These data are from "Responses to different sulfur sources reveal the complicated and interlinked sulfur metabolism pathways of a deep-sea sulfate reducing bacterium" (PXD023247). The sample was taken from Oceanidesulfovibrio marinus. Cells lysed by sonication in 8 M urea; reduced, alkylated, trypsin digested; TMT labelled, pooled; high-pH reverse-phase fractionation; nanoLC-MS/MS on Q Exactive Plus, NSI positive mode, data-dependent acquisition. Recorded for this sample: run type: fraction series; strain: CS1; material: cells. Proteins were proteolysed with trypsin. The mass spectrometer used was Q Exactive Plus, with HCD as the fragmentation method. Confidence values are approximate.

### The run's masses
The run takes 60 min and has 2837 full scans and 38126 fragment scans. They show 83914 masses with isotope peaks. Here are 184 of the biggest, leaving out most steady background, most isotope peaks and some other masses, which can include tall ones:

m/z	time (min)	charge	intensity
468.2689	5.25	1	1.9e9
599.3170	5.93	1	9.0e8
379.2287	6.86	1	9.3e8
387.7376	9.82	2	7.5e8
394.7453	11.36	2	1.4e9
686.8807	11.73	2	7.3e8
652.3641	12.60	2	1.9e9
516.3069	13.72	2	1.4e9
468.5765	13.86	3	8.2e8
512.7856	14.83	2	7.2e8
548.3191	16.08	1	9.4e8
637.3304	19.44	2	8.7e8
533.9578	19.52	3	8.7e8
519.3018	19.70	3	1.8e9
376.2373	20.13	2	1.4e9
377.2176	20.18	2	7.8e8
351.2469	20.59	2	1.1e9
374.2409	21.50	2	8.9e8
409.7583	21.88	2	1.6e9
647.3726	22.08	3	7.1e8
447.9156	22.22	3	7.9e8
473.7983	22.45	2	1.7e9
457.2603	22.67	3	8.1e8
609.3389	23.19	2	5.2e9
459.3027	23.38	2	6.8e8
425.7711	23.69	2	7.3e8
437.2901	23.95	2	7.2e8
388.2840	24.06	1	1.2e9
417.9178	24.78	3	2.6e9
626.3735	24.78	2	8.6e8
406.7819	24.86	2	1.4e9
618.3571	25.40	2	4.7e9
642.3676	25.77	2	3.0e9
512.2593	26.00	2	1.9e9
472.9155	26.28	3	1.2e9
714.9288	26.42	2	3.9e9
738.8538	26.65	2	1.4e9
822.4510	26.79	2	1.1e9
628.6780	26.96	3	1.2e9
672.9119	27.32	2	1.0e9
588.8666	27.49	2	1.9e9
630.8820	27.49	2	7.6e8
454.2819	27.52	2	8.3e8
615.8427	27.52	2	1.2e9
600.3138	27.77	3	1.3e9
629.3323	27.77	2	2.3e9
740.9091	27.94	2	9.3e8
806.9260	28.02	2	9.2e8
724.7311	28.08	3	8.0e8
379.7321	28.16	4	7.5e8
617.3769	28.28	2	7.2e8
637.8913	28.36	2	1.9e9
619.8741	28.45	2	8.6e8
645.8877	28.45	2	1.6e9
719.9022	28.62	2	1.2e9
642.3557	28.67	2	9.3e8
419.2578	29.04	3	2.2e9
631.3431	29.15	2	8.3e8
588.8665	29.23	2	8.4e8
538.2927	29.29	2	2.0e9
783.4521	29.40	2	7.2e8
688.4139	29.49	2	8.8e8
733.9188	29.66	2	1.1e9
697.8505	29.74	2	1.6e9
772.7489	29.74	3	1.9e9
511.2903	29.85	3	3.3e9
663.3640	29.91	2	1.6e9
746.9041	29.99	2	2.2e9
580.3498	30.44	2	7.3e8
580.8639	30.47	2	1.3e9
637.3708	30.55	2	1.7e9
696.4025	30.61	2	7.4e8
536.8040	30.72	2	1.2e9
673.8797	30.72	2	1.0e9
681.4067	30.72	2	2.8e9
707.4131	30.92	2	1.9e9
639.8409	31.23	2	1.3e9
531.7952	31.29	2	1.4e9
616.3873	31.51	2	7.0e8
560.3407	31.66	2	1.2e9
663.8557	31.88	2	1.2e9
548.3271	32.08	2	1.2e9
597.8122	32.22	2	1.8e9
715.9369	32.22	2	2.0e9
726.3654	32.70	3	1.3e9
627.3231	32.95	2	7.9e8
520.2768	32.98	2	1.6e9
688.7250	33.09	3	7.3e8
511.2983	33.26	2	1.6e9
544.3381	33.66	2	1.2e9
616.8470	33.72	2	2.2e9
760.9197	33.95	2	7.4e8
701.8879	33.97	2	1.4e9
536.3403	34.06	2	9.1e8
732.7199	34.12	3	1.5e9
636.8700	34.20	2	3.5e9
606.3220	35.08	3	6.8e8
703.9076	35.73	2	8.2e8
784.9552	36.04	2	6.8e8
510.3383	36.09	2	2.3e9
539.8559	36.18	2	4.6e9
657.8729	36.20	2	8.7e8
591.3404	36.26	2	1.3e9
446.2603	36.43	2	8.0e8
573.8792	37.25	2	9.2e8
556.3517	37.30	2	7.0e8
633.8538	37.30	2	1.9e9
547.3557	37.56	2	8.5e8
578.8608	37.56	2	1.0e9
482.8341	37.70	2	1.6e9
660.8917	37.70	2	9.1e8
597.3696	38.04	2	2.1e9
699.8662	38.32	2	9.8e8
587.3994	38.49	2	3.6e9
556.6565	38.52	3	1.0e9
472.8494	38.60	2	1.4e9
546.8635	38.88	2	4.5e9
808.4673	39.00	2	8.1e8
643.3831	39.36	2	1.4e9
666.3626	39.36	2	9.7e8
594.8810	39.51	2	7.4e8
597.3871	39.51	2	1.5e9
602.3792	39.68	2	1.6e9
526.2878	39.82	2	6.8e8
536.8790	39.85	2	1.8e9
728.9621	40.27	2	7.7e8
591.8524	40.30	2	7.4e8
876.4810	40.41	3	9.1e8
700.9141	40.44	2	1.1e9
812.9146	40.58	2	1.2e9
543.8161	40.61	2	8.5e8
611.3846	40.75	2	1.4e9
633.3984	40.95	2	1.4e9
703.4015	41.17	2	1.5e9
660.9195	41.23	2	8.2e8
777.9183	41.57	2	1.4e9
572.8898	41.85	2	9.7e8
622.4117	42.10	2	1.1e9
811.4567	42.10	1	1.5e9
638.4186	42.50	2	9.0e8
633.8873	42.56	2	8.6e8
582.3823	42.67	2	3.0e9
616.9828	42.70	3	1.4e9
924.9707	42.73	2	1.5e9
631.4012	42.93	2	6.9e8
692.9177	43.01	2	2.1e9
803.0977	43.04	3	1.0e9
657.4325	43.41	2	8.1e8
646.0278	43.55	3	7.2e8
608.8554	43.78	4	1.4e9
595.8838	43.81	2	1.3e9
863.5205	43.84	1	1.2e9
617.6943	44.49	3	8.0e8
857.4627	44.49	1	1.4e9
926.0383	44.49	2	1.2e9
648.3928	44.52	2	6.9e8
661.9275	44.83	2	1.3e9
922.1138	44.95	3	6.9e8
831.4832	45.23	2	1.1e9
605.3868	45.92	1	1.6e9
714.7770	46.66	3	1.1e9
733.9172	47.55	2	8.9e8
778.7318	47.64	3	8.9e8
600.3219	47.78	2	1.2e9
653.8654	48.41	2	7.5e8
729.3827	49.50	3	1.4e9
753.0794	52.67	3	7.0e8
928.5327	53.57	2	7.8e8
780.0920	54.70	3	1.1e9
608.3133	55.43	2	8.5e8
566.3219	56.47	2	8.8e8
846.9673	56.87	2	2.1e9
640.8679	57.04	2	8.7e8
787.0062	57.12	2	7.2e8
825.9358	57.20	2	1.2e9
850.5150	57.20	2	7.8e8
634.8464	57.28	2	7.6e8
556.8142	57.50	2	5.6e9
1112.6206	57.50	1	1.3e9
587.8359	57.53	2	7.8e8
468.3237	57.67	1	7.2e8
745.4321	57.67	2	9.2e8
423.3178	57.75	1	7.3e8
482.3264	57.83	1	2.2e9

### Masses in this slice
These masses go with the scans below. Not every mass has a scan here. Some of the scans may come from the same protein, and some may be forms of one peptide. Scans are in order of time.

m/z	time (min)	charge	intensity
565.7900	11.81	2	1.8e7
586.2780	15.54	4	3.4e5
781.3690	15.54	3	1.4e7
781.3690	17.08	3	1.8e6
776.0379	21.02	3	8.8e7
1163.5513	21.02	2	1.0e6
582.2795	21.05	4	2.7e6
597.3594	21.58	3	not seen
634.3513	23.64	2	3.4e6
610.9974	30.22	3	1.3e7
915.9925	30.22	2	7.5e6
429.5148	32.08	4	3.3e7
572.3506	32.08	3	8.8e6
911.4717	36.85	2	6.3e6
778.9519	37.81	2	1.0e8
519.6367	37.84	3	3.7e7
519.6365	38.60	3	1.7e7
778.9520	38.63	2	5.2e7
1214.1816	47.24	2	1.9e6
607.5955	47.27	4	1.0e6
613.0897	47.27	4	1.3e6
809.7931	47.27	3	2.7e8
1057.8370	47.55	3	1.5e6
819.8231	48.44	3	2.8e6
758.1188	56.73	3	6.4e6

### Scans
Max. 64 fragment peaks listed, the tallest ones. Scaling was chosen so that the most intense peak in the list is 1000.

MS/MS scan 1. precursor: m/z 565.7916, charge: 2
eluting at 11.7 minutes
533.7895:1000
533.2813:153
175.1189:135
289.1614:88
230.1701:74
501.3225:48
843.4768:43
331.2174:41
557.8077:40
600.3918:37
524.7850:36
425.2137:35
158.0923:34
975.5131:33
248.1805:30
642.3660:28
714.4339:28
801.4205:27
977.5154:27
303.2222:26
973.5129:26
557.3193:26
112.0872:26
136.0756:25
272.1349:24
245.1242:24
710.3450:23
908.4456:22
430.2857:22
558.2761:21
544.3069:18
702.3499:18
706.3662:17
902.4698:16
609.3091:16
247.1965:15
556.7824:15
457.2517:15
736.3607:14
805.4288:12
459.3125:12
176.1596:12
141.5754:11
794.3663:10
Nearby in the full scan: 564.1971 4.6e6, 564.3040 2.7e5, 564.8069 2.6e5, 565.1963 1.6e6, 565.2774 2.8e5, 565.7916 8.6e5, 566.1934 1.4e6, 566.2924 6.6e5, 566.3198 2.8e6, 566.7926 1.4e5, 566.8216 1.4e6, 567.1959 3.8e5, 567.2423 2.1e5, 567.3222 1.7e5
Ion assignments: 175.12 y1+; 425.21 y3+; 331.22 b1+; 706.37 b4+; 158.09 y1-NH3+; 245.12 y2-NH3+; 736.36 y6-CH4SO+; 642.37 b4-CH4SO+; 805.43 b5-CH4SO+; 303.22 a1+; 533.79 parent-CH4SO++; 556.78 parent-H2O++; 112.09 immonium R-NH3; 136.08 immonium Y; 230.17 cleaved tag
Candidates, best first:
#1 (tmt)-TM(ox)VEYSR	0.90

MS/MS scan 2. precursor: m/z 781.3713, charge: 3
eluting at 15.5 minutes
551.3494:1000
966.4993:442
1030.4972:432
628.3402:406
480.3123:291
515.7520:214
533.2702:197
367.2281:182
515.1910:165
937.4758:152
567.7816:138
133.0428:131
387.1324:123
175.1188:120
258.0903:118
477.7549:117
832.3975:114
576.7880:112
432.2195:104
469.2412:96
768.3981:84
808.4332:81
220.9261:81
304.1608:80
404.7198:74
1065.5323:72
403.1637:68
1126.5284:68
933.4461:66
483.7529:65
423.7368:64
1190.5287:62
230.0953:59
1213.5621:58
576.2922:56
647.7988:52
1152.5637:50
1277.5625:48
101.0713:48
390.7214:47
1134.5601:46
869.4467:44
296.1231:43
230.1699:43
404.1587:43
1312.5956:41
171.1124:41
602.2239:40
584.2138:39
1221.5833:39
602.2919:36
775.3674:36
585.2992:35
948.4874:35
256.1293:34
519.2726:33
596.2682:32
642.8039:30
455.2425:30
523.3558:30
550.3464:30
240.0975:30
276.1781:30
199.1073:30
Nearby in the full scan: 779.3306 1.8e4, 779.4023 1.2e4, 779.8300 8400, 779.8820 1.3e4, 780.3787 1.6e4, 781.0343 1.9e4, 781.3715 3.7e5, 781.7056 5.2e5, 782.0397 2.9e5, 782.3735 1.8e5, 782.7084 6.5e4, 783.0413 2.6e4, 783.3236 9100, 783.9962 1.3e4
Ion assignments: 175.12 y1+; 304.16 y2+; 432.22 y3+; 628.34 y5+; 832.40 y7+; 933.45 y8+; 1030.50 y9+; 515.75 y9++; 1190.53 y10+; 1277.56 y11+; 367.23 b1+; 480.31 b2+; 551.35 b3+; 276.18 b3++; 808.43 b5+; 404.72 b5++; 937.48 b6+; 469.24 b6++; 1065.53 b7+; 533.27 b7++; 1152.56 b8+; 576.79 b8++; 1312.60 b9+; 768.40 y7-CH4SO+; 869.45 y8-CH4SO+; 966.50 y9-CH4SO+; 483.75 y9-CH4SO++; 1126.53 y10-CH4SO+; 1213.56 y11-CH4SO+; 1134.56 b8-H2O+; 567.78 b8-H2O++; 647.80 b9-H2O++; 523.36 a3+; 171.11 internal-PT-CO; 199.11 internal-PT; 230.10 internal-PC(cam)-CO; 256.13 internal-PTG; 258.09 internal-PC(cam); 387.13 internal-PC(cam)E; 403.16 internal-PTGM(ox); 515.19 internal-PC(cam)EQ; 602.22 internal-PC(cam)EQS; 101.07 immonium Q; 133.04 immonium C(cam); 230.17 cleaved tag
Candidates, best first:
#1 (tmt)-HIAPC(cam)EQSC(cam)PTGM(ox)PVQER	0.99

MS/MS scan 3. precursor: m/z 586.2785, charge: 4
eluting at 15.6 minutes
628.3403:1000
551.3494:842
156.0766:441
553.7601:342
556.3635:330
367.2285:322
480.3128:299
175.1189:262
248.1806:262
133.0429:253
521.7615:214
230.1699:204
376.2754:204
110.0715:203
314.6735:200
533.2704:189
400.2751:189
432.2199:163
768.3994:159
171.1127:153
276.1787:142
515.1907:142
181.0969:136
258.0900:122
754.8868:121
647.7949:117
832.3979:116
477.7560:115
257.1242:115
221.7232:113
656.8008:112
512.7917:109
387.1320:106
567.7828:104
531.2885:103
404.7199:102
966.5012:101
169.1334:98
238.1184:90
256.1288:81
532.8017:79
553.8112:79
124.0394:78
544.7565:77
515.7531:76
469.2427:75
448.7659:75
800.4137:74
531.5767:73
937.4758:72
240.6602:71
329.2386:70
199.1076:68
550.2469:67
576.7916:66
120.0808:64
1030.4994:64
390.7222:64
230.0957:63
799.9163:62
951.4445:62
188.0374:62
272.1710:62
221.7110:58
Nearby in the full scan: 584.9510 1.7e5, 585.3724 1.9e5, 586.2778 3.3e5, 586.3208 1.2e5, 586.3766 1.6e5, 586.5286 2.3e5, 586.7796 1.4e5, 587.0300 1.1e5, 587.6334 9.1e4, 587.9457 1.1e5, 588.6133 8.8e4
The same neutral mass as scan 2, in a different charge state and at about the same time. Shared peaks include that scan's b7++, b8++, y1+, y3+, y5+, y7+, y9+ and y9++.
Ion assignments: 175.12 y1+; 432.22 y3+; 531.29 y4+; 628.34 y5+; 314.67 y5++; 832.40 y7+; 1030.50 y9+; 515.75 y9++; 367.23 b1+; 480.31 b2+; 240.66 b2++; 551.35 b3+; 276.18 b3++; 404.72 b5++; 937.48 b6+; 469.24 b6++; 533.27 b7++; 576.79 b8++; 656.80 b9++; 768.40 y7-CH4SO+; 966.50 y9-CH4SO+; 567.78 b8-H2O++; 647.79 b9-H2O++; 171.11 internal-PT-CO; 181.10 internal-PT-H2O; 199.11 internal-PT; 230.10 internal-PC(cam)-CO; 238.12 internal-PTG-H2O; 256.13 internal-PTG; 258.09 internal-PC(cam); 387.13 internal-PC(cam)E; 515.19 internal-PC(cam)EQ; 110.07 immonium H; 133.04 immonium C(cam); 230.17 cleaved tag
Candidates, best first:
#1 (tmt)-HIAPC(cam)EQSC(cam)PTGM(ox)PVQER	0.99

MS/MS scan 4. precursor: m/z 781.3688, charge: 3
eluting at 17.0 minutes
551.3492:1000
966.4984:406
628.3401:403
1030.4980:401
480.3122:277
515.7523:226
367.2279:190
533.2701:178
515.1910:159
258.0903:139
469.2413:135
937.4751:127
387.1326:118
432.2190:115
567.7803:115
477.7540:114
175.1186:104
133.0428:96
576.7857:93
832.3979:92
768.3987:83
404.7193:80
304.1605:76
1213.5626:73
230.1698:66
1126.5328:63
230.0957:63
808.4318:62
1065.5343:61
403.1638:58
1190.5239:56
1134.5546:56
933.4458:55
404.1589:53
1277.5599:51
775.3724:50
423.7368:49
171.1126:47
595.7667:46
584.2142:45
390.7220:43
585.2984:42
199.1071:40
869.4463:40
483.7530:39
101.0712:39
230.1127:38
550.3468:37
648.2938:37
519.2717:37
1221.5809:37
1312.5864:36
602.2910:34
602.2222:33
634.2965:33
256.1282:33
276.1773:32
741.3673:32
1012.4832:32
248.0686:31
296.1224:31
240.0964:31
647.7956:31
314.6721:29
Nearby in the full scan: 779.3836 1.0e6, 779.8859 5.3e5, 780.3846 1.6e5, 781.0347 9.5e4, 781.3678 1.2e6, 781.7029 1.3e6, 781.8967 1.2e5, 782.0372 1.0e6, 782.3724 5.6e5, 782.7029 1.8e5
The same neutral mass as scan 3, at another charge. The peaks in common include that scan's b8++, y1+, y3+, y5+, y5++, y7+, y9+ and y9++.
Ion assignments: 175.12 y1+; 304.16 y2+; 432.22 y3+; 628.34 y5+; 314.67 y5++; 775.37 y6+; 832.40 y7+; 933.45 y8+; 1030.50 y9+; 515.75 y9++; 1190.52 y10+; 595.77 y10++; 1277.56 y11+; 367.23 b1+; 480.31 b2+; 551.35 b3+; 276.18 b3++; 808.43 b5+; 404.72 b5++; 937.48 b6+; 469.24 b6++; 1065.53 b7+; 533.27 b7++; 576.79 b8++; 1312.59 b9+; 768.40 y7-CH4SO+; 869.45 y8-CH4SO+; 966.50 y9-CH4SO+; 1012.48 y9-H2O+; 483.75 y9-CH4SO++; 1126.53 y10-CH4SO+; 1213.56 y11-CH4SO+; 1134.55 b8-H2O+; 567.78 b8-H2O++; 647.80 b9-H2O++; 648.29 b9-NH3++; 171.11 internal-PT-CO; 199.11 internal-PT; 230.10 internal-PC(cam)-CO; 248.07 internal-SC(cam); 256.13 internal-PTG; 258.09 internal-PC(cam); 387.13 internal-PC(cam)E; 403.16 internal-PTGM(ox); 515.19 internal-PC(cam)EQ; 602.22 internal-PC(cam)EQS; 101.07 immonium Q; 133.04 immonium C(cam); 230.17 cleaved tag
Candidates, best first:
#1 (tmt)-HIAPC(cam)EQSC(cam)PTGM(ox)PVQER	0.99

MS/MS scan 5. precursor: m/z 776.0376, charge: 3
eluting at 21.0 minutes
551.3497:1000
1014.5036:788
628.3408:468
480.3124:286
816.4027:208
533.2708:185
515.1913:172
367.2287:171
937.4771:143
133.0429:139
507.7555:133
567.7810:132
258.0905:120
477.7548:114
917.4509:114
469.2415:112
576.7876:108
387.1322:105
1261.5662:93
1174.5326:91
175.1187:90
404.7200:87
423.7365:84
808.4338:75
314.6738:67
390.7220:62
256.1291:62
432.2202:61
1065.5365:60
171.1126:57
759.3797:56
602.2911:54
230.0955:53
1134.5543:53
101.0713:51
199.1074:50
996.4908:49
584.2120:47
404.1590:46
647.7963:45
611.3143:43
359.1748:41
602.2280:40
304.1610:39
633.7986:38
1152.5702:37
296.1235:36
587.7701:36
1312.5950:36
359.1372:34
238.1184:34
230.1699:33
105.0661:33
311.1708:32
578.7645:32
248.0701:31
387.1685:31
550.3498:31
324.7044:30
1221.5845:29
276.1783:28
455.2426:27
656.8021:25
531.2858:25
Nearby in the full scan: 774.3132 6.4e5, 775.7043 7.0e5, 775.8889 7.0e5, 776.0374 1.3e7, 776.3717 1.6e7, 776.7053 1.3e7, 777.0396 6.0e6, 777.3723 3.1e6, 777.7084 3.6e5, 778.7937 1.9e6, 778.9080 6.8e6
Against scan 4, this peptide measures about 15.99 Da lighter. Recurring here: scan 4's b7++, b8++, b9+, y1+, y2+, y3+, y5+ and y5++. Shifted by that mass, divided by the ion's charge: scan 4's y6+ to 759.38, y7+ to 816.40, y8+ to 917.45, y9+ to 1014.50, y9++ to 507.76.
Ion assignments: 175.12 y1+; 304.16 y2+; 432.22 y3+; 531.29 y4+; 628.34 y5+; 314.67 y5++; 759.38 y6+; 816.40 y7+; 917.45 y8+; 1014.50 y9+; 507.76 y9++; 1174.53 y10+; 587.77 y10++; 1261.57 y11+; 367.23 b1+; 480.31 b2+; 551.35 b3+; 276.18 b3++; 324.70 b4++; 808.43 b5+; 404.72 b5++; 937.48 b6+; 469.24 b6++; 1065.54 b7+; 533.27 b7++; 1152.57 b8+; 576.79 b8++; 1312.60 b9+; 656.80 b9++; 611.31 y5-NH3+; 996.49 y9-H2O+; 578.76 y10-H2O++; 1134.55 b8-H2O+; 567.78 b8-H2O++; 647.80 b9-H2O++; 171.11 internal-PT-CO; 199.11 internal-PT; 230.10 internal-PC(cam)-CO; 238.12 internal-PTG-H2O; 248.07 internal-SC(cam); 256.13 internal-PTG; 258.09 internal-PC(cam); 359.14 internal-C(cam)PT; 387.13 internal-PC(cam)E; 387.17 internal-PTGM; 515.19 internal-PC(cam)EQ; 602.23 internal-PC(cam)EQS; 101.07 immonium Q; 133.04 immonium C(cam); 230.17 cleaved tag
Candidates, best first:
#1 (tmt)-HIAPC(cam)EQSC(cam)PTGMPVQER	0.99

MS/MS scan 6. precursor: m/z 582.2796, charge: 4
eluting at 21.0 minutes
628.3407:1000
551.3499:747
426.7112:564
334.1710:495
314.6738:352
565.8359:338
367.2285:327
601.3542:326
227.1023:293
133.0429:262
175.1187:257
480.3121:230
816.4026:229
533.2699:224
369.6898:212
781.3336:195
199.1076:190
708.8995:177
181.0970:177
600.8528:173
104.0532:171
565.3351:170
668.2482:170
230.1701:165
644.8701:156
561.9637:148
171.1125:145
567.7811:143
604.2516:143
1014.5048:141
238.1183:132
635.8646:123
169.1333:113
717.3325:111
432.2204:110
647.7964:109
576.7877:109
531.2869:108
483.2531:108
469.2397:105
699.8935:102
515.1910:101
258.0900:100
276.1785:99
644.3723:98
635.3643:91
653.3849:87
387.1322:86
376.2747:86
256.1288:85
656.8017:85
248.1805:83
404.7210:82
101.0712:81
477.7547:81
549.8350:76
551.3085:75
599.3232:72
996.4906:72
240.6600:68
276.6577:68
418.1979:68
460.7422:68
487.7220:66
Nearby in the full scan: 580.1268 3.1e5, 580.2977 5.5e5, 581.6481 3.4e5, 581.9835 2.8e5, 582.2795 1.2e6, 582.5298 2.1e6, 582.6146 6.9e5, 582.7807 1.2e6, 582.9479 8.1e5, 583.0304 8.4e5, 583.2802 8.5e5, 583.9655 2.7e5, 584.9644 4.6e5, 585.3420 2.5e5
The same neutral mass as scan 5, in a different charge state and at about the same time. Shared peaks include scan 5's b9++, y1+, y3+, y4+, y5+, y5++, y7+ and y9+.
Ion assignments: 175.12 y1+; 432.22 y3+; 531.29 y4+; 628.34 y5+; 314.67 y5++; 816.40 y7+; 1014.50 y9+; 367.23 b1+; 480.31 b2+; 240.66 b2++; 551.35 b3+; 276.18 b3++; 404.72 b5++; 469.24 b6++; 533.27 b7++; 576.79 b8++; 656.80 b9++; 996.49 y9-H2O+; 567.78 b8-H2O++; 647.80 b9-H2O++; 171.11 internal-PT-CO; 181.10 internal-PT-H2O; 199.11 internal-PT; 238.12 internal-PTG-H2O; 256.13 internal-PTG; 258.09 internal-PC(cam); 387.13 internal-PC(cam)E; 515.19 internal-PC(cam)EQ; 101.07 immonium Q; 104.05 immonium M; 133.04 immonium C(cam); 230.17 cleaved tag
Candidates, best first:
#1 (tmt)-HIAPC(cam)EQSC(cam)PTGMPVQER	0.99

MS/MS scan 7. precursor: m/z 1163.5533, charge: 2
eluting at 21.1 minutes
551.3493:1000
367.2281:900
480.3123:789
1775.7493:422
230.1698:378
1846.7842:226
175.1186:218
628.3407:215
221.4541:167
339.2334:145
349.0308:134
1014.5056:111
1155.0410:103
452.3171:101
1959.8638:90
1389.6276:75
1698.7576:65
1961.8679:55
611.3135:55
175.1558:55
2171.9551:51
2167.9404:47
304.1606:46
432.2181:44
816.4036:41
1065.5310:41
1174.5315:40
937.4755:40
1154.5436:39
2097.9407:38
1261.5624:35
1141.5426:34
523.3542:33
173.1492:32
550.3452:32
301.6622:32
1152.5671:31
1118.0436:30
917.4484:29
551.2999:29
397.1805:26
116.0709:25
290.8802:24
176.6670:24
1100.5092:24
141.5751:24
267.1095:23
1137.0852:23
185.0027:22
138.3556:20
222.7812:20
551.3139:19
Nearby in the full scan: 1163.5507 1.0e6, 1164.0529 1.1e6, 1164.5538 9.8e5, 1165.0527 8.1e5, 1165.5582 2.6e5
The same neutral mass as scan 5, in a different charge state and at about the same time. Shared peaks include scan 5's y2+, y3+, y5+, y7+, y8+, y9+, y10+ and y11+.
Ion assignments: 175.12 y1+; 304.16 y2+; 432.22 y3+; 628.34 y5+; 816.40 y7+; 917.45 y8+; 1014.51 y9+; 1174.53 y10+; 1261.56 y11+; 1389.63 y12+; 1775.75 y15+; 1846.78 y16+; 1959.86 y17+; 367.23 b1+; 480.31 b2+; 551.35 b3+; 937.48 b6+; 1065.53 b7+; 1152.57 b8+; 1698.76 b13+; 611.31 y5-NH3+; 339.23 a1+; 452.32 a2+; 523.35 a3+; 1154.54 parent-H2O++; 1155.04 parent-NH3++; 230.17 cleaved tag
Candidates, best first:
#1 (tmt)-HIAPC(cam)EQSC(cam)PTGMPVQER	0.99

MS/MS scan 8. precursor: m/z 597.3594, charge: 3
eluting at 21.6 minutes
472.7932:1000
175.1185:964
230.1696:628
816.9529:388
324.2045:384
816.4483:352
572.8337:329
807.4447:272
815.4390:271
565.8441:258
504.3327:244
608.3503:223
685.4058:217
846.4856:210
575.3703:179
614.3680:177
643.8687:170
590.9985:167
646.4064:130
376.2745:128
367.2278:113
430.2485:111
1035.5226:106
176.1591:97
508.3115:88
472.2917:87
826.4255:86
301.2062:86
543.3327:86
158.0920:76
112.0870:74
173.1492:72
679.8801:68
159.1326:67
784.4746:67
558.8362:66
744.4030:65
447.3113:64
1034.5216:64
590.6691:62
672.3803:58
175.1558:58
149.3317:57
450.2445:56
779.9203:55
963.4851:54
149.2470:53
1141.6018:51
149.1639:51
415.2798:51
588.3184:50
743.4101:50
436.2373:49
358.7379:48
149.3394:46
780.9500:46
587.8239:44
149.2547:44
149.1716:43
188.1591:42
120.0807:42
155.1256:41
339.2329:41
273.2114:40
Ion assignments: 376.27 y1+; 447.31 y2+; 504.33 y3+; 575.37 y4+; 646.41 y5+; 846.49 y7+; 358.74 b2++; 415.28 b3++; 472.79 b4++; 508.31 b5++; 572.83 b6++; 608.35 b7++; 643.87 b8++; 672.38 b9++; 230.17 cleaved tag
Candidates, best first:
#1 (tmt)-EK(tmt)IDAEAAGAK(tmt)	0.99
Further peaks fit a co-eluting peptide: (tmt)-AELAAVNQDK(tmt)DR (3+), giving 175.12 y1+; 430.25 b2+; 543.33 b3+; 614.37 b4+; 685.41 b5+; 784.47 b6+; 1141.60 b9+

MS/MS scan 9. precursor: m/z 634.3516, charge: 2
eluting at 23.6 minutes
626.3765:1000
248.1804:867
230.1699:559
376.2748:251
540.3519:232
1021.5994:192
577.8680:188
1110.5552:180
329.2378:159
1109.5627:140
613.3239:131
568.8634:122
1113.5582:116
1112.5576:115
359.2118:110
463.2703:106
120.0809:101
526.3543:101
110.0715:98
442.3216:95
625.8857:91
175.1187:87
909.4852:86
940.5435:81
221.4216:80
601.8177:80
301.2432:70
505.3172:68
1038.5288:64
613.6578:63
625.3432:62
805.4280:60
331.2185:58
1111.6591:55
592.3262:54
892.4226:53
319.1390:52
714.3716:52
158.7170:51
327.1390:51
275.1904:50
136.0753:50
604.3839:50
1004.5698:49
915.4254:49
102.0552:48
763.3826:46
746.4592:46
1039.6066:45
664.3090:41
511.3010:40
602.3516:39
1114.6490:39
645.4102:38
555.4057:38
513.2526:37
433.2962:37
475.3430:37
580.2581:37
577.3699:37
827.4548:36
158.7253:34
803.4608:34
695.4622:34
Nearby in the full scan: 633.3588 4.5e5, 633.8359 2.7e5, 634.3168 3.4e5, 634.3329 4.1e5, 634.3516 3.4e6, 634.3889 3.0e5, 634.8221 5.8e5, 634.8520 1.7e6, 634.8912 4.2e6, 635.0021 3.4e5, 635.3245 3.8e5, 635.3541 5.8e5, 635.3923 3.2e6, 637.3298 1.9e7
Ion assignments: -
Candidates, best first: unassigned

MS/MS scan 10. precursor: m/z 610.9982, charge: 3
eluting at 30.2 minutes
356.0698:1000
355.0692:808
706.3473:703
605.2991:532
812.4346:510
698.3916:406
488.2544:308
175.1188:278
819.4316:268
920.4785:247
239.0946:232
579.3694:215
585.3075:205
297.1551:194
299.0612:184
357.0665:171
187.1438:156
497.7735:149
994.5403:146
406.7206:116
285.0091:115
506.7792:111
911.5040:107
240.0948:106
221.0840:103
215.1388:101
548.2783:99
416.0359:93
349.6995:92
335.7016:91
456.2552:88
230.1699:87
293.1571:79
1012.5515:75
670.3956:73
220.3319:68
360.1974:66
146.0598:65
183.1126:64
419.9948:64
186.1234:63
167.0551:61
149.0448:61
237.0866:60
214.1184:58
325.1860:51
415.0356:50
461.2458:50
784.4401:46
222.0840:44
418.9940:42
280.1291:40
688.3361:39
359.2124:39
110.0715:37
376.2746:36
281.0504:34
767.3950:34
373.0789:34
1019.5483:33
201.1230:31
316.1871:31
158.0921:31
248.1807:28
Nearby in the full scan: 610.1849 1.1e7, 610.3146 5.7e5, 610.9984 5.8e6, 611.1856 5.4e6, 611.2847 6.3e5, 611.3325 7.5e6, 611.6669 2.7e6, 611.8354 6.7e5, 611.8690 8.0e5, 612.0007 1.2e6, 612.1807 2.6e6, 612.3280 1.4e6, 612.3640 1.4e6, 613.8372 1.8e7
Ion assignments: 175.12 y1+; 360.20 y3+; 461.25 y4+; 548.28 y5+; 605.30 y6+; 706.35 y7+; 819.43 y8+; 920.48 y9+; 1019.55 y10+; 359.21 b1+; 488.25 b2+; 585.31 b3+; 698.39 b4+; 812.43 b5+; 911.50 b6+; 1012.55 b7+; 158.09 y1-NH3+; 688.34 y7-H2O+; 994.54 b7-H2O+; 670.40 a4+; 784.44 a5+; 183.11 internal-VT-H2O; 186.12 internal-NV-CO; 187.14 internal-TI-CO; 201.12 internal-VT; 214.12 internal-NV; 215.14 internal-TI; 316.19 internal-TIT; 325.19 internal-PIN; 230.17 cleaved tag
Candidates, best first:
#1 (tmt)-EEPINVTITGSTGQR	0.99

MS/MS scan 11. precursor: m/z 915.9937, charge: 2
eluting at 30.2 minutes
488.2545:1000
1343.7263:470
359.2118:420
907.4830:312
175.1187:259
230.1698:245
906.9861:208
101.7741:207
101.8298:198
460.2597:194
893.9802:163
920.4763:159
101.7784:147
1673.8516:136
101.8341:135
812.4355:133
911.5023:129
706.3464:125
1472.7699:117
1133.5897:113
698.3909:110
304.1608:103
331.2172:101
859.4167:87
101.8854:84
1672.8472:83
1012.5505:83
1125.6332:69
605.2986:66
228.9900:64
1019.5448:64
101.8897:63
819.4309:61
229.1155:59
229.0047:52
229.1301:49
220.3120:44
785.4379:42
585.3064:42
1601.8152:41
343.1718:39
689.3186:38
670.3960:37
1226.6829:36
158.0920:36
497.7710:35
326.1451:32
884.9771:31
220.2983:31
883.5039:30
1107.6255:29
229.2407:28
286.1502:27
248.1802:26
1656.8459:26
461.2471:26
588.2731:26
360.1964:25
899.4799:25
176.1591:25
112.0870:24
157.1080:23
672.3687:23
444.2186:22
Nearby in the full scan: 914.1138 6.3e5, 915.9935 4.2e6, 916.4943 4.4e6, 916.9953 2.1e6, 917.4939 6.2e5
Same neutral mass as scan 10, in a different charge state and at about the same time. Recurring here: scan 10's y1+, y3+, y4+, y6+, y7+, y8+, y9+ and y10+.
Ion assignments: 175.12 y1+; 360.20 y3+; 461.25 y4+; 605.30 y6+; 706.35 y7+; 819.43 y8+; 920.48 y9+; 1019.54 y10+; 1133.59 y11+; 1343.73 y13+; 672.37 y13++; 1472.77 y14+; 359.21 b1+; 488.25 b2+; 585.31 b3+; 698.39 b4+; 812.44 b5+; 911.50 b6+; 1012.55 b7+; 1125.63 b8+; 1226.68 b9+; 157.11 y1-H2O+; 158.09 y1-NH3+; 286.15 y2-NH3+; 343.17 y3-NH3+; 444.22 y4-NH3+; 588.27 y6-NH3+; 689.32 y7-NH3+; 1107.63 b8-H2O+; 331.22 a1+; 460.26 a2+; 670.40 a4+; 883.50 a6+; 906.99 parent-H2O++; 907.48 parent-NH3++; 112.09 immonium R-NH3; 230.17 cleaved tag
Candidates, best first:
#1 (tmt)-EEPINVTITGSTGQR	0.99

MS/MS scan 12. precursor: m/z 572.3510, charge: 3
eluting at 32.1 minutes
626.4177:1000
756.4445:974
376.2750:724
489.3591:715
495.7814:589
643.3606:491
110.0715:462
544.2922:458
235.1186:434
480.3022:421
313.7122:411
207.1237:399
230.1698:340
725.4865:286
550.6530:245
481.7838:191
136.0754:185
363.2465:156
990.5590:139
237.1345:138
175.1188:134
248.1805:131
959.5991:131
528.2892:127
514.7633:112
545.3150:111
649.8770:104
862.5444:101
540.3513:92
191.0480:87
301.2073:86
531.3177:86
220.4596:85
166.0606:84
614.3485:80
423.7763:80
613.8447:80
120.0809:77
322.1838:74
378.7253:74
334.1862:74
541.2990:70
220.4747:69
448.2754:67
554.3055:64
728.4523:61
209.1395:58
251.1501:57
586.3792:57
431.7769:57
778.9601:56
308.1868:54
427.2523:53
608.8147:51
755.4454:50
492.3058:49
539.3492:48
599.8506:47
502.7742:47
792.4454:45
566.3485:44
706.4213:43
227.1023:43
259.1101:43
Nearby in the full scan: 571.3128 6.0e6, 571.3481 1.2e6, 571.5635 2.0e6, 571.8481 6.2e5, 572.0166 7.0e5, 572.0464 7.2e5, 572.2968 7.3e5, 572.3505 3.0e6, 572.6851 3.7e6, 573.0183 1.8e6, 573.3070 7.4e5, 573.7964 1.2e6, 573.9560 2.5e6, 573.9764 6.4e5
Ion assignments: 376.28 y1+; 489.36 y2+; 626.42 y3+; 313.71 y3++; 725.49 y4+; 363.25 y4++; 862.54 y5+; 431.78 y5++; 959.60 y6+; 480.30 y6++; 586.38 y8++; 301.21 b1+; 544.29 b3+; 643.36 b4+; 756.44 b5+; 990.56 b7+; 495.78 b7++; 545.32 b8++; 613.84 b9++; 728.45 a5+; 566.35 parent-H2O+++; 207.12 internal-PH-CO; 209.14 internal-HV-CO; 235.12 internal-PH; 237.13 internal-HV; 251.15 internal-HL; 334.19 internal-PHV; 110.07 immonium H; 230.17 cleaved tag; 614.35 b9++ M+1
Candidates, best first:
#1 (tmt)-AQDVLPHVHLK(tmt)	0.99

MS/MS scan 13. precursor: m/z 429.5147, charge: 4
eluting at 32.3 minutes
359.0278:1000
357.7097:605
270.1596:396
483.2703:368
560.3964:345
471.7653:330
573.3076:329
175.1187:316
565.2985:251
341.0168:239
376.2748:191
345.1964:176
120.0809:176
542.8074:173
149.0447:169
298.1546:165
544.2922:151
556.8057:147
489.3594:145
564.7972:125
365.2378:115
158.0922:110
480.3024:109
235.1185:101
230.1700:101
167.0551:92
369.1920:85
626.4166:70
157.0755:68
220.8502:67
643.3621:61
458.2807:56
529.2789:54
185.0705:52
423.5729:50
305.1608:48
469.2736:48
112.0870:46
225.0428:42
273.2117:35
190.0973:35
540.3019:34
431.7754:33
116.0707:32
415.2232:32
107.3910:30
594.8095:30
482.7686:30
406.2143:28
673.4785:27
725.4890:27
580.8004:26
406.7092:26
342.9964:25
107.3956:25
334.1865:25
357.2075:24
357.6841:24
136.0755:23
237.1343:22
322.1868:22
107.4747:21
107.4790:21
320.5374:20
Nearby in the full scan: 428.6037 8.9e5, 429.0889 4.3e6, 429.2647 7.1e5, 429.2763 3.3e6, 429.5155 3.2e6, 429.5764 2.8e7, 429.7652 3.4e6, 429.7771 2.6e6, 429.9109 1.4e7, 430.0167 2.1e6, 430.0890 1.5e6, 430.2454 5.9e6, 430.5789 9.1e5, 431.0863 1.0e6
The same neutral mass as scan 12, at another charge and at about the same time. The peaks in common include scan 12's b3+, b4+, y1+, y2+, y3+, y4+, y5++ and y6++.
Ion assignments: 376.27 y1+; 489.36 y2+; 626.42 y3+; 725.49 y4+; 431.78 y5++; 480.30 y6++; 320.54 y6+++; 544.29 b3+; 643.36 b4+; 273.21 a1+; 230.17 cleaved tag
Candidates, best first:
#1 (tmt)-AQDVLPHVHLK(tmt)	0.90

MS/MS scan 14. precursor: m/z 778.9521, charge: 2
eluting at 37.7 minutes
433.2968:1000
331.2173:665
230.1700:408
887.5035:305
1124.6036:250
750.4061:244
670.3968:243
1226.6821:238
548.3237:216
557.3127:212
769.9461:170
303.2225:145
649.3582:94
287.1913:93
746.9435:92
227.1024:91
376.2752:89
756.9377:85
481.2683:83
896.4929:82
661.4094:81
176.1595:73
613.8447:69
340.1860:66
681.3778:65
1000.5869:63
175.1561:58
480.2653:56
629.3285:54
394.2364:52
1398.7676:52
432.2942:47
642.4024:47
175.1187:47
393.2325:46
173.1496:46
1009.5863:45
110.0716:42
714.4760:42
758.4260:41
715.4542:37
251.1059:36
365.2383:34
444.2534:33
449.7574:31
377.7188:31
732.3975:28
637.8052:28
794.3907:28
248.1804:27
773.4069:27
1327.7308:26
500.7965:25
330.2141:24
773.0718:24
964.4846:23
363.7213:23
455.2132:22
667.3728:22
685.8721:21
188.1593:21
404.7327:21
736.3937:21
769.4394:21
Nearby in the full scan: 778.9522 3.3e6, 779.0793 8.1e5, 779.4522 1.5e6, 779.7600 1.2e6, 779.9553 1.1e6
Ion assignments: 376.28 y1+; 433.30 y2+; 548.32 y3+; 661.41 y4+; 887.50 y6+; 444.25 y6++; 1000.59 y7+; 500.80 y7++; 1226.68 y9+; 613.84 y9++; 331.22 b1+; 557.31 b3+; 670.40 b4+; 896.49 b6+; 1124.60 b8+; 303.22 a1+; 642.40 a4+; 769.95 parent-H2O++; 227.10 internal-PE; 340.19 internal-PEL; 455.21 internal-PELN(deam); 230.17 cleaved tag
Candidates, best first:
#1 (tmt)-TPELPELN(deam)GK(tmt)	0.99

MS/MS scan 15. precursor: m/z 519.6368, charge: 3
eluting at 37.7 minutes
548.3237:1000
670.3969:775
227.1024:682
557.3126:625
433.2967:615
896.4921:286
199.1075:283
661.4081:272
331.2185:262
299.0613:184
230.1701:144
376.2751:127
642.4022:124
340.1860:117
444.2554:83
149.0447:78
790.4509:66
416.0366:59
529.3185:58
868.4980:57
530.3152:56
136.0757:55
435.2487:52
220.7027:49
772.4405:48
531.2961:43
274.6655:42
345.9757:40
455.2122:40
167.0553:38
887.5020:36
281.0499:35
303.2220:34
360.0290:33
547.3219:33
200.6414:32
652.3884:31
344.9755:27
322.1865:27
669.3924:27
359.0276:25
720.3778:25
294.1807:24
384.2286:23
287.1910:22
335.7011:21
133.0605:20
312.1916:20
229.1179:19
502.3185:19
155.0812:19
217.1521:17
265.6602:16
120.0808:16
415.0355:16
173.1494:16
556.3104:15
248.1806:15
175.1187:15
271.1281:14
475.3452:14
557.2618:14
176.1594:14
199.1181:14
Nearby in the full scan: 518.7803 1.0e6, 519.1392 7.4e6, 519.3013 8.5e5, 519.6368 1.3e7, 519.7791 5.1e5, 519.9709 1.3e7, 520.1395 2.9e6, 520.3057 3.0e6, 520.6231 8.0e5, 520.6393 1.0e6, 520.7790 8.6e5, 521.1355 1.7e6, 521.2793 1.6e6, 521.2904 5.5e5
The same neutral mass as scan 14, in a different charge state and at about the same time. Recurring here: that scan's b4+, b6+, y1+, y2+, y3+, y4+, y6+ and y6++.
Ion assignments: 376.28 y1+; 433.30 y2+; 217.15 y2++; 548.32 y3+; 274.67 y3++; 661.41 y4+; 790.45 y5+; 887.50 y6+; 444.26 y6++; 331.22 b1+; 557.31 b3+; 670.40 b4+; 896.49 b6+; 530.32 y3-H2O+; 531.30 y3-NH3+; 772.44 y5-H2O+; 435.25 y6-H2O++; 556.31 y8-H2O++; 652.39 b4-H2O+; 303.22 a1+; 529.32 a3+; 642.40 a4+; 868.50 a6+; 199.11 internal-PE-CO; 227.10 internal-PE; 229.12 internal-LN(deam); 340.19 internal-PEL; 455.21 internal-PELN(deam); 230.17 cleaved tag
Candidates, best first:
#1 (tmt)-TPELPELN(deam)GK(tmt)	0.99

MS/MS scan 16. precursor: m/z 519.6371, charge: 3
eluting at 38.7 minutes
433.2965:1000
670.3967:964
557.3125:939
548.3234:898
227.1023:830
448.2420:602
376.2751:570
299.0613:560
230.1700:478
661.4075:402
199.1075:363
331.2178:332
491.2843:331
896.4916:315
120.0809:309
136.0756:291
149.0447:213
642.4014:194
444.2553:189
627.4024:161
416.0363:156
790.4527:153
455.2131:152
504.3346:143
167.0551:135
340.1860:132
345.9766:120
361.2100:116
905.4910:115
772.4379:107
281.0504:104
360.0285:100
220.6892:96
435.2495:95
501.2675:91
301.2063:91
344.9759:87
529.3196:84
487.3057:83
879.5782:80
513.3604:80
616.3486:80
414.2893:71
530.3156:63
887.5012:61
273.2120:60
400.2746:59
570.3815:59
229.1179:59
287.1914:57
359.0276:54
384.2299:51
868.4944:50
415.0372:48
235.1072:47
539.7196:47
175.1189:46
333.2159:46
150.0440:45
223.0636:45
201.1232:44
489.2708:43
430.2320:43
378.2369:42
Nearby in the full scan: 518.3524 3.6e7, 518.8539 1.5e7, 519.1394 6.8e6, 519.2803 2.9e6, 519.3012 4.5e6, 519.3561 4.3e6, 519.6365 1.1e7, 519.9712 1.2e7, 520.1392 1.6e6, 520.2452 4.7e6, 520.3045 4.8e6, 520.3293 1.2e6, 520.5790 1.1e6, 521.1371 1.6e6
The same neutral mass as scan 14, in a different charge state. Recurring here: that scan's b4+, b6+, y1+, y2+, y3+, y4+, y6+ and y6++.
Ion assignments: 376.28 y1+; 433.30 y2+; 548.32 y3+; 661.41 y4+; 790.45 y5+; 887.50 y6+; 444.26 y6++; 331.22 b1+; 557.31 b3+; 670.40 b4+; 896.49 b6+; 530.32 y3-H2O+; 772.44 y5-H2O+; 435.25 y6-H2O++; 400.27 a2+; 529.32 a3+; 642.40 a4+; 868.49 a6+; 199.11 internal-PE-CO; 201.12 internal-LN(deam)-CO; 227.10 internal-PE; 229.12 internal-LN(deam); 340.19 internal-PEL; 455.21 internal-PELN(deam); 230.17 cleaved tag
Candidates, best first:
#1 (tmt)-TPELPELN(deam)GK(tmt)	0.99

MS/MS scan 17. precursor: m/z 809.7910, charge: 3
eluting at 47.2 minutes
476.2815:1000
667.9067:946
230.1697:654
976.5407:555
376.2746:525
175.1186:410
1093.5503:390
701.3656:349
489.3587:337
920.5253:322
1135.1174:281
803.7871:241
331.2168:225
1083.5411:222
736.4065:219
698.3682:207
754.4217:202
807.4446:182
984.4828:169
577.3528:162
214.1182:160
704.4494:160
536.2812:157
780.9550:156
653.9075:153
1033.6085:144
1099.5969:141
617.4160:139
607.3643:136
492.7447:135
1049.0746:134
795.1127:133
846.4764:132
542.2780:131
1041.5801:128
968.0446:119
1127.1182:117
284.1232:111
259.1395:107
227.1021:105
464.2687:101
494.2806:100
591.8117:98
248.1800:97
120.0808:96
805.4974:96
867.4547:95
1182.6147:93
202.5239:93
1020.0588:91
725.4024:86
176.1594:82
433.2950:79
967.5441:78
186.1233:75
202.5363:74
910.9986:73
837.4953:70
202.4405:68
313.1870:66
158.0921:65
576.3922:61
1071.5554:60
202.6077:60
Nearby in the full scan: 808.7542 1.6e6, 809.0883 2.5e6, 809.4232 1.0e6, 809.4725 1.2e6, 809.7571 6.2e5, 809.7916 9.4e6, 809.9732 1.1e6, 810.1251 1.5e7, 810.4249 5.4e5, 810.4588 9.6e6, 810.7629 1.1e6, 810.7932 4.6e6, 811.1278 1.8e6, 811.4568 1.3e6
Ion assignments: 175.12 y1+; 476.28 y4+; 867.45 y7+; 1093.55 y9+; 754.42 y11++; 846.48 y13++; 911.00 y14++; 967.54 y15++; 1049.07 y16++; 331.22 b1+; 494.28 b2+; 607.36 b3+; 736.41 b4+; 807.44 b5+; 920.53 b6+; 667.91 b8++; 780.96 b10++; 837.50 b11++; 976.54 b13++; 1020.06 b14++; 1127.12 b16++; 158.09 y1-NH3+; 259.14 y2-NH3+; 186.12 y3-H2O++; 803.79 parent-H2O+++; 227.10 internal-PE; 230.17 cleaved tag; 968.04 y15++ M+1
Candidates, best first:
#1 (tmt)-TYLEAIGK(tmt)PELYDSLTR	0.99

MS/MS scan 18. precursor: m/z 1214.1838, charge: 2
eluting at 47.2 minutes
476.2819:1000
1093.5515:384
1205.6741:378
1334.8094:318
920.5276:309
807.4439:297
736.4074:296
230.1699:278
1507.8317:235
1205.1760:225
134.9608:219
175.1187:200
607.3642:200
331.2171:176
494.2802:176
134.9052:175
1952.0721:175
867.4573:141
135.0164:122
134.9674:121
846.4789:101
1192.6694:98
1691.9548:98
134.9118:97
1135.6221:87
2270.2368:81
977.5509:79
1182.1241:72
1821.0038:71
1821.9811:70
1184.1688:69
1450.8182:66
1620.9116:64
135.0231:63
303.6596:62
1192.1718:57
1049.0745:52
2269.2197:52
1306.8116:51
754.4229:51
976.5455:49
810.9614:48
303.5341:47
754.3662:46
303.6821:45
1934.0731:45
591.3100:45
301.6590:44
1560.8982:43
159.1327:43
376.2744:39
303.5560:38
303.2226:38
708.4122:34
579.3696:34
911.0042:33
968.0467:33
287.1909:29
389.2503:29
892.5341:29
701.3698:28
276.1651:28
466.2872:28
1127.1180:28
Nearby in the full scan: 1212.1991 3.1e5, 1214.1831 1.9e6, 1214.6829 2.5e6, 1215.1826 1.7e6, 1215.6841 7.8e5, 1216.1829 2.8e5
Same neutral mass as scan 17, in a different charge state and at about the same time. Recurring here: scan 17's y1+, y4+, y7+, y9+, y11++, y13++, y14++ and y16++.
Ion assignments: 175.12 y1+; 276.17 y2+; 389.25 y3+; 476.28 y4+; 591.31 y5+; 754.37 y6+; 867.46 y7+; 1093.55 y9+; 1450.82 y10+; 1507.83 y11+; 754.42 y11++; 1620.91 y12+; 810.96 y12++; 1691.95 y13+; 846.48 y13++; 1821.00 y14+; 911.00 y14++; 1934.07 y15+; 1049.07 y16++; 331.22 b1+; 494.28 b2+; 607.36 b3+; 736.41 b4+; 807.44 b5+; 920.53 b6+; 977.55 b7+; 1334.81 b8+; 1560.90 b10+; 1952.07 b13+; 976.55 b13++; 1127.12 b16++; 303.22 a1+; 466.29 a2+; 579.37 a3+; 708.41 a4+; 892.53 a6+; 1306.81 a8+; 1205.18 parent-H2O++; 1205.67 parent-NH3++; 230.17 cleaved tag
Candidates, best first:
#1 (tmt)-TYLEAIGK(tmt)PELYDSLTR	0.99

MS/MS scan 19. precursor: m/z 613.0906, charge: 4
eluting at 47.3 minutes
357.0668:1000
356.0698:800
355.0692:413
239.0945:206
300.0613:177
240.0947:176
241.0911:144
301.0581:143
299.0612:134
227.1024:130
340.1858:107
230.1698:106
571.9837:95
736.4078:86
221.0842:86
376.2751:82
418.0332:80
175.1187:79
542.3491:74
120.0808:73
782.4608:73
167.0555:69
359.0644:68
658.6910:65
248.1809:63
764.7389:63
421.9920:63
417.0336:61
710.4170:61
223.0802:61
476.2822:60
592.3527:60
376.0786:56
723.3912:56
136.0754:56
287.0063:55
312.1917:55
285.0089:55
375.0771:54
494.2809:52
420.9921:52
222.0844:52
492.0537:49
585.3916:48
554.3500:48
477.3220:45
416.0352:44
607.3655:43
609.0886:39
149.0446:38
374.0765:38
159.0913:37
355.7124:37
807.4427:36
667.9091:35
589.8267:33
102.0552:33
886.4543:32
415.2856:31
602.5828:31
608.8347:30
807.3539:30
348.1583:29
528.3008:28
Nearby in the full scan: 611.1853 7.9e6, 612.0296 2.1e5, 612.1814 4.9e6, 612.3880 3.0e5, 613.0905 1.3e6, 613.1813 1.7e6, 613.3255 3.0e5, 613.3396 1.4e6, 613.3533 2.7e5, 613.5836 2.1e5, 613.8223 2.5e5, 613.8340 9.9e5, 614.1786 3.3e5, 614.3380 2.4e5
Ion assignments: 175.12 y1+; 476.28 y4+; 571.98 y13+++; 494.28 b2+; 607.37 b3+; 736.41 b4+; 807.44 b5+; 667.91 b8++; 608.83 parent-NH3++++; 102.06 immonium E; 136.08 immonium Y; 230.17 cleaved tag; 609.09 parent-NH3++++ M+1
Candidates, best first:
#1 (tmt)-TYLEAIGK(tmt)PELYDSLTR plus a sodium ion in place of a proton (+21.982 Da), site not determined	0.40
#2 other	0.60

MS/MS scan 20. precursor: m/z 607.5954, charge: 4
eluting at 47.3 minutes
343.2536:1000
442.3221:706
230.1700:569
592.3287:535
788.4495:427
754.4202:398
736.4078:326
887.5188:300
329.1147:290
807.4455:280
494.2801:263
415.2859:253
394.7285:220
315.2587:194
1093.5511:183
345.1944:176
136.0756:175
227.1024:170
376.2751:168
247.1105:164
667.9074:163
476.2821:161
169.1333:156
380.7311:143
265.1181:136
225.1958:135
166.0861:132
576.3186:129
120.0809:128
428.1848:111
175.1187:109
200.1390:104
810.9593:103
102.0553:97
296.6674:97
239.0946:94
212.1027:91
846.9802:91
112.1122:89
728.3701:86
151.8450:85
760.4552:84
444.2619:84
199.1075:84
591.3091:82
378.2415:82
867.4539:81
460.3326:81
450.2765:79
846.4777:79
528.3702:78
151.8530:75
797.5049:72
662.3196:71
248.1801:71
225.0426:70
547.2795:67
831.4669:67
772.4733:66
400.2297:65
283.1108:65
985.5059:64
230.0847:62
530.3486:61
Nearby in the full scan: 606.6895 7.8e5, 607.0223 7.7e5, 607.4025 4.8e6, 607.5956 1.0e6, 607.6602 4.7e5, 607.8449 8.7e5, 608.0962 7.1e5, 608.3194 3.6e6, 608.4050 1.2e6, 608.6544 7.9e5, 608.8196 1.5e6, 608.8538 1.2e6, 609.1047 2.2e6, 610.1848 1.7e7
Same neutral mass as scan 18, at another charge and at about the same time. Recurring here: scan 18's y1+, y4+, y5+, y7+, y9+, y11++, y12++ and y13++.
Ion assignments: 175.12 y1+; 476.28 y4+; 591.31 y5+; 867.45 y7+; 1093.55 y9+; 547.28 y9++; 754.42 y11++; 810.96 y12++; 846.48 y13++; 494.28 b2+; 736.41 b4+; 807.45 b5+; 667.91 b8++; 528.37 internal-IGK(tmt); 102.06 immonium E; 136.08 immonium Y; 230.17 cleaved tag; 846.98 y13++ M+1
Candidates, best first:
#1 (tmt)-TYLEAIGK(tmt)PELYDSLTR	0.99

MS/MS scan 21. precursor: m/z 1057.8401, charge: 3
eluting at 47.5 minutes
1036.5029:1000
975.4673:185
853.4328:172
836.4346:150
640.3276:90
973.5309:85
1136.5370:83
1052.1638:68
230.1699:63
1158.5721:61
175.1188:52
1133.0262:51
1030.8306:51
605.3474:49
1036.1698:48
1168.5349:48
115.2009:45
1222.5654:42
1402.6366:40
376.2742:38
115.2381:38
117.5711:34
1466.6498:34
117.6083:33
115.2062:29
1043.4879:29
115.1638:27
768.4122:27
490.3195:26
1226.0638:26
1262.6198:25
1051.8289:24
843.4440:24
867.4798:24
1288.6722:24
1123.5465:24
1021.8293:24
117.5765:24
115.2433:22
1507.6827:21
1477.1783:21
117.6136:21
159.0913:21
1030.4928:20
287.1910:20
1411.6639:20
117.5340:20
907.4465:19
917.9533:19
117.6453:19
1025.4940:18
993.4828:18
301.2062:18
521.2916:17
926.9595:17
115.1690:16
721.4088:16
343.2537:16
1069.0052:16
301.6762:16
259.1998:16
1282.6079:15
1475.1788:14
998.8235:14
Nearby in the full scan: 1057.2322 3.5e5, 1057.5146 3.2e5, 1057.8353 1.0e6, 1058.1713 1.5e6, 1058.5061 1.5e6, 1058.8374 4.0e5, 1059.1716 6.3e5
Ion assignments: 175.12 y1+; 907.45 y7+; 1222.57 y9+; 1168.53 y19++; 287.19 b1+; 521.29 b3+; 721.41 b5+; 836.43 b6+; 1123.55 b9+; 640.33 b10++; 853.43 b14++; 917.95 b15++; 975.47 b16++; 1133.03 b18++; 1226.06 b19++; 1282.61 b20++; 843.44 y7-CH4SO+; 1158.57 y9-CH4SO+; 1402.64 y11-CH4SO+; 1136.54 y19-CH4SO++; 1262.62 b10-NH3+; 259.20 a1+; 1036.50 parent-CH4SO+++; 1051.83 parent-H2O+++; 1052.16 parent-NH3+++; 159.09 immonium W; 230.17 cleaved tag
Candidates, best first:
#1 (tmt)-GFSTVDSAERPITDEDWEWLTANM(ox)R	0.50
#2 (tmt)-GFSTVDSAERPLTDEDWEWLTANM(ox)R	0.50
I/L variants: identical fragment masses.

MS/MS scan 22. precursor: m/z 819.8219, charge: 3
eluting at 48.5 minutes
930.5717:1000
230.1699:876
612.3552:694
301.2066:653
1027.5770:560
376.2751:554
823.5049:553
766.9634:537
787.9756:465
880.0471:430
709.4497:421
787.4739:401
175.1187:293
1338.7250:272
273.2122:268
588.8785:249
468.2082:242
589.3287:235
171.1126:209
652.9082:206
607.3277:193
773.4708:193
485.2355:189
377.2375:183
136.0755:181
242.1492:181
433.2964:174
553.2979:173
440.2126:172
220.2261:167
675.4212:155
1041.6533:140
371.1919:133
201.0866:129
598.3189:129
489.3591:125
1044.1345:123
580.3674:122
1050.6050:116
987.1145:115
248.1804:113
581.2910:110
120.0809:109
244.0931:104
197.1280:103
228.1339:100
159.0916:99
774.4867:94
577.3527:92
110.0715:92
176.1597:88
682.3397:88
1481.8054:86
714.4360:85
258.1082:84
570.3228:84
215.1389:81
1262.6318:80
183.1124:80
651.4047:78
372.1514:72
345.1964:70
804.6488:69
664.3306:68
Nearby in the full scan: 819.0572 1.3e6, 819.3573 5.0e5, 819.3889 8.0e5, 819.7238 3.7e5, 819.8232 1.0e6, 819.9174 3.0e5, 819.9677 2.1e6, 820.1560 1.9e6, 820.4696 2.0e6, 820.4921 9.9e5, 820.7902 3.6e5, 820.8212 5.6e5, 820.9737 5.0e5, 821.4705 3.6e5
Ion assignments: 376.28 y1+; 433.30 y2+; 580.37 y3+; 651.40 y4+; 588.88 y7++; 652.91 y8++; 709.45 y9++; 766.96 y10++; 823.50 y11++; 880.05 y12++; 930.57 y13++; 987.11 y14++; 1044.13 y15++; 171.11 b2+; 242.15 b3+; 371.19 b4+; 485.24 b5+; 598.32 b6+; 468.21 b5-NH3+; 581.29 b6-NH3+; 682.34 b7-NH3+; 570.32 a6+; 197.13 internal-IT-H2O; 201.09 internal-AE; 215.14 internal-IT; 228.13 internal-NI; 244.09 internal-EN; 258.11 internal-GAE; 372.15 internal-GAEN; 714.44 internal-DIQK(tmt); 120.08 immonium F; 230.17 cleaved tag
Candidates, best first:
#1 LGAENITLIDIQK(tmt)PAAFGK(tmt)	0.99

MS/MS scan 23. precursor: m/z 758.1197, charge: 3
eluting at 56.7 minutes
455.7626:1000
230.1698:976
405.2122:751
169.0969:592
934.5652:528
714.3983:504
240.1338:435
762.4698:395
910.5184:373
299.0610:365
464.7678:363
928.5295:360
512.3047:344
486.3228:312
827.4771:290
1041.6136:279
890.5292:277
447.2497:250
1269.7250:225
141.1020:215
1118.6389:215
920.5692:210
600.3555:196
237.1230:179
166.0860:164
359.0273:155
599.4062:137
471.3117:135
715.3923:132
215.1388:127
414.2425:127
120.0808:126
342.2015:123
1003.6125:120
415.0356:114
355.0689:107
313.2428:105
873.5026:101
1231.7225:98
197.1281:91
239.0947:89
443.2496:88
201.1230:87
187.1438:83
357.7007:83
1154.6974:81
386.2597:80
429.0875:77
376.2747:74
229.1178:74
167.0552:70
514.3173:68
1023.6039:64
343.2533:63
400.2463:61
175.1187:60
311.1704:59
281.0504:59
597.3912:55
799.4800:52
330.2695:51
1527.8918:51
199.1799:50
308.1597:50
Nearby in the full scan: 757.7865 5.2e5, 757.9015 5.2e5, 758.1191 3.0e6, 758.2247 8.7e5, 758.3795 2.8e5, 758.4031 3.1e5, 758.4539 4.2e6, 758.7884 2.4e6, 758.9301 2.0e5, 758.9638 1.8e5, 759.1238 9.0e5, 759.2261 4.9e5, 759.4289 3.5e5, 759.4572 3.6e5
Ion assignments: 166.09 y1+; 237.12 y2+; 308.16 y3+; 405.21 y4+; 762.47 y5+; 890.53 y6+; 1003.61 y7+; 1118.64 y8+; 1231.72 y9+; 343.25 b1+; 471.31 b3+; 600.36 b4+; 714.40 b5+; 827.48 b6+; 928.53 b7+; 1041.61 b8+; 1154.70 b9+; 1269.73 b10+; 934.57 b13++; 873.50 y6-NH3+; 910.52 b7-H2O+; 1023.60 b8-H2O+; 141.10 internal-PA-CO; 169.10 internal-PA; 187.14 internal-IT-CO; 197.13 internal-IT-H2O; 201.12 internal-ID-CO; 215.14 internal-IT; 229.12 internal-ID; 240.13 internal-PAA; 342.20 internal-LID; 443.25 internal-TLID; 486.32 internal-QK(tmt); 597.39 internal-K(tmt)PAA; 599.41 internal-IQK(tmt); 120.08 immonium F; 230.17 cleaved tag
Candidates, best first:
#1 (tmt)-LGAENITLIDIQK(tmt)PAAF	0.99

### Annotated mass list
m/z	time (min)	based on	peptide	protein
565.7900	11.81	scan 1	(tmt)-TM(ox)VEYSR	4Fe-4S dicluster domain-containing protein (A0ABX6NFQ7)
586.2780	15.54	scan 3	(tmt)-HIAPC(cam)EQSC(cam)PTGM(ox)PVQER	4Fe-4S dicluster domain-containing protein (A0ABX6NFQ7)
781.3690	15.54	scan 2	(tmt)-HIAPC(cam)EQSC(cam)PTGM(ox)PVQER	4Fe-4S dicluster domain-containing protein (A0ABX6NFQ7)
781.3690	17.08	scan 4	(tmt)-HIAPC(cam)EQSC(cam)PTGM(ox)PVQER	4Fe-4S dicluster domain-containing protein (A0ABX6NFQ7)
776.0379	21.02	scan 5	(tmt)-HIAPC(cam)EQSC(cam)PTGMPVQER	4Fe-4S dicluster domain-containing protein (A0ABX6NFQ7)
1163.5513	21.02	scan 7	(tmt)-HIAPC(cam)EQSC(cam)PTGMPVQER	4Fe-4S dicluster domain-containing protein (A0ABX6NFQ7)
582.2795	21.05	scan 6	(tmt)-HIAPC(cam)EQSC(cam)PTGMPVQER	4Fe-4S dicluster domain-containing protein (A0ABX6NFQ7)
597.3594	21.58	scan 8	(tmt)-EK(tmt)IDAEAAGAK(tmt)	4Fe-4S dicluster domain-containing protein (A0ABX6NFQ7)
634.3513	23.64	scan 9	unlabelled	-
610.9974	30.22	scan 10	(tmt)-EEPINVTITGSTGQR	4Fe-4S dicluster domain-containing protein (A0ABX6NFQ7)
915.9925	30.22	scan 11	(tmt)-EEPINVTITGSTGQR	4Fe-4S dicluster domain-containing protein (A0ABX6NFQ7)
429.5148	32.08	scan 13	(tmt)-AQDVLPHVHLK(tmt)	4Fe-4S dicluster domain-containing protein (A0ABX6NFQ7)
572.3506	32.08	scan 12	(tmt)-AQDVLPHVHLK(tmt)	4Fe-4S dicluster domain-containing protein (A0ABX6NFQ7)
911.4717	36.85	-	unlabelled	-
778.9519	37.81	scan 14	(tmt)-TPELPELN(deam)GK(tmt)	4Fe-4S dicluster domain-containing protein (A0ABX6NFQ7)
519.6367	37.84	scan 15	(tmt)-TPELPELN(deam)GK(tmt)	4Fe-4S dicluster domain-containing protein (A0ABX6NFQ7)
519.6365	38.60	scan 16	(tmt)-TPELPELN(deam)GK(tmt)	4Fe-4S dicluster domain-containing protein (A0ABX6NFQ7)
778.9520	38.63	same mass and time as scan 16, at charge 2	(tmt)-TPELPELN(deam)GK(tmt)	4Fe-4S dicluster domain-containing protein (A0ABX6NFQ7)
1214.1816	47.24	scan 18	(tmt)-TYLEAIGK(tmt)PELYDSLTR	4Fe-4S dicluster domain-containing protein (A0ABX6NFQ7)
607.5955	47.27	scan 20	(tmt)-TYLEAIGK(tmt)PELYDSLTR	4Fe-4S dicluster domain-containing protein (A0ABX6NFQ7)
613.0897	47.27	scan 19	(tmt)-TYLEAIGK(tmt)PELYDSLTR + a sodium ion in place of a proton (+21.982 Da) (site open) (only a guess)	4Fe-4S dicluster domain-containing protein (A0ABX6NFQ7), if the peptide is right
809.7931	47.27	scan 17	(tmt)-TYLEAIGK(tmt)PELYDSLTR	4Fe-4S dicluster domain-containing protein (A0ABX6NFQ7)
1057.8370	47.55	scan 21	(tmt)-GFSTVDSAERPITDEDWEWLTANM(ox)R (I or L uncertain)	4Fe-4S dicluster domain-containing protein (A0ABX6NFQ7)
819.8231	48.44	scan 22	LGAENITLIDIQK(tmt)PAAFGK(tmt)	4Fe-4S dicluster domain-containing protein (A0ABX6NFQ7)
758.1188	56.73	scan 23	(tmt)-LGAENITLIDIQK(tmt)PAAF	4Fe-4S dicluster domain-containing protein (A0ABX6NFQ7)

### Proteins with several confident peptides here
- Scans 1, 2, 3, 4, 5, 6, 7, 8, 10, 11, 12, 13, 14, 15, 16, 17, 18, 20, 21, 22 and 23: 10 peptides of 4Fe-4S dicluster domain-containing protein (E8L03_08560, A0ABX6NFQ7). These scans cover residues 55-69, 197-238, 309-326, 389-398, 457-467, 545-574 and 680-686 of its 773 residues. Scan 19 may belong here too.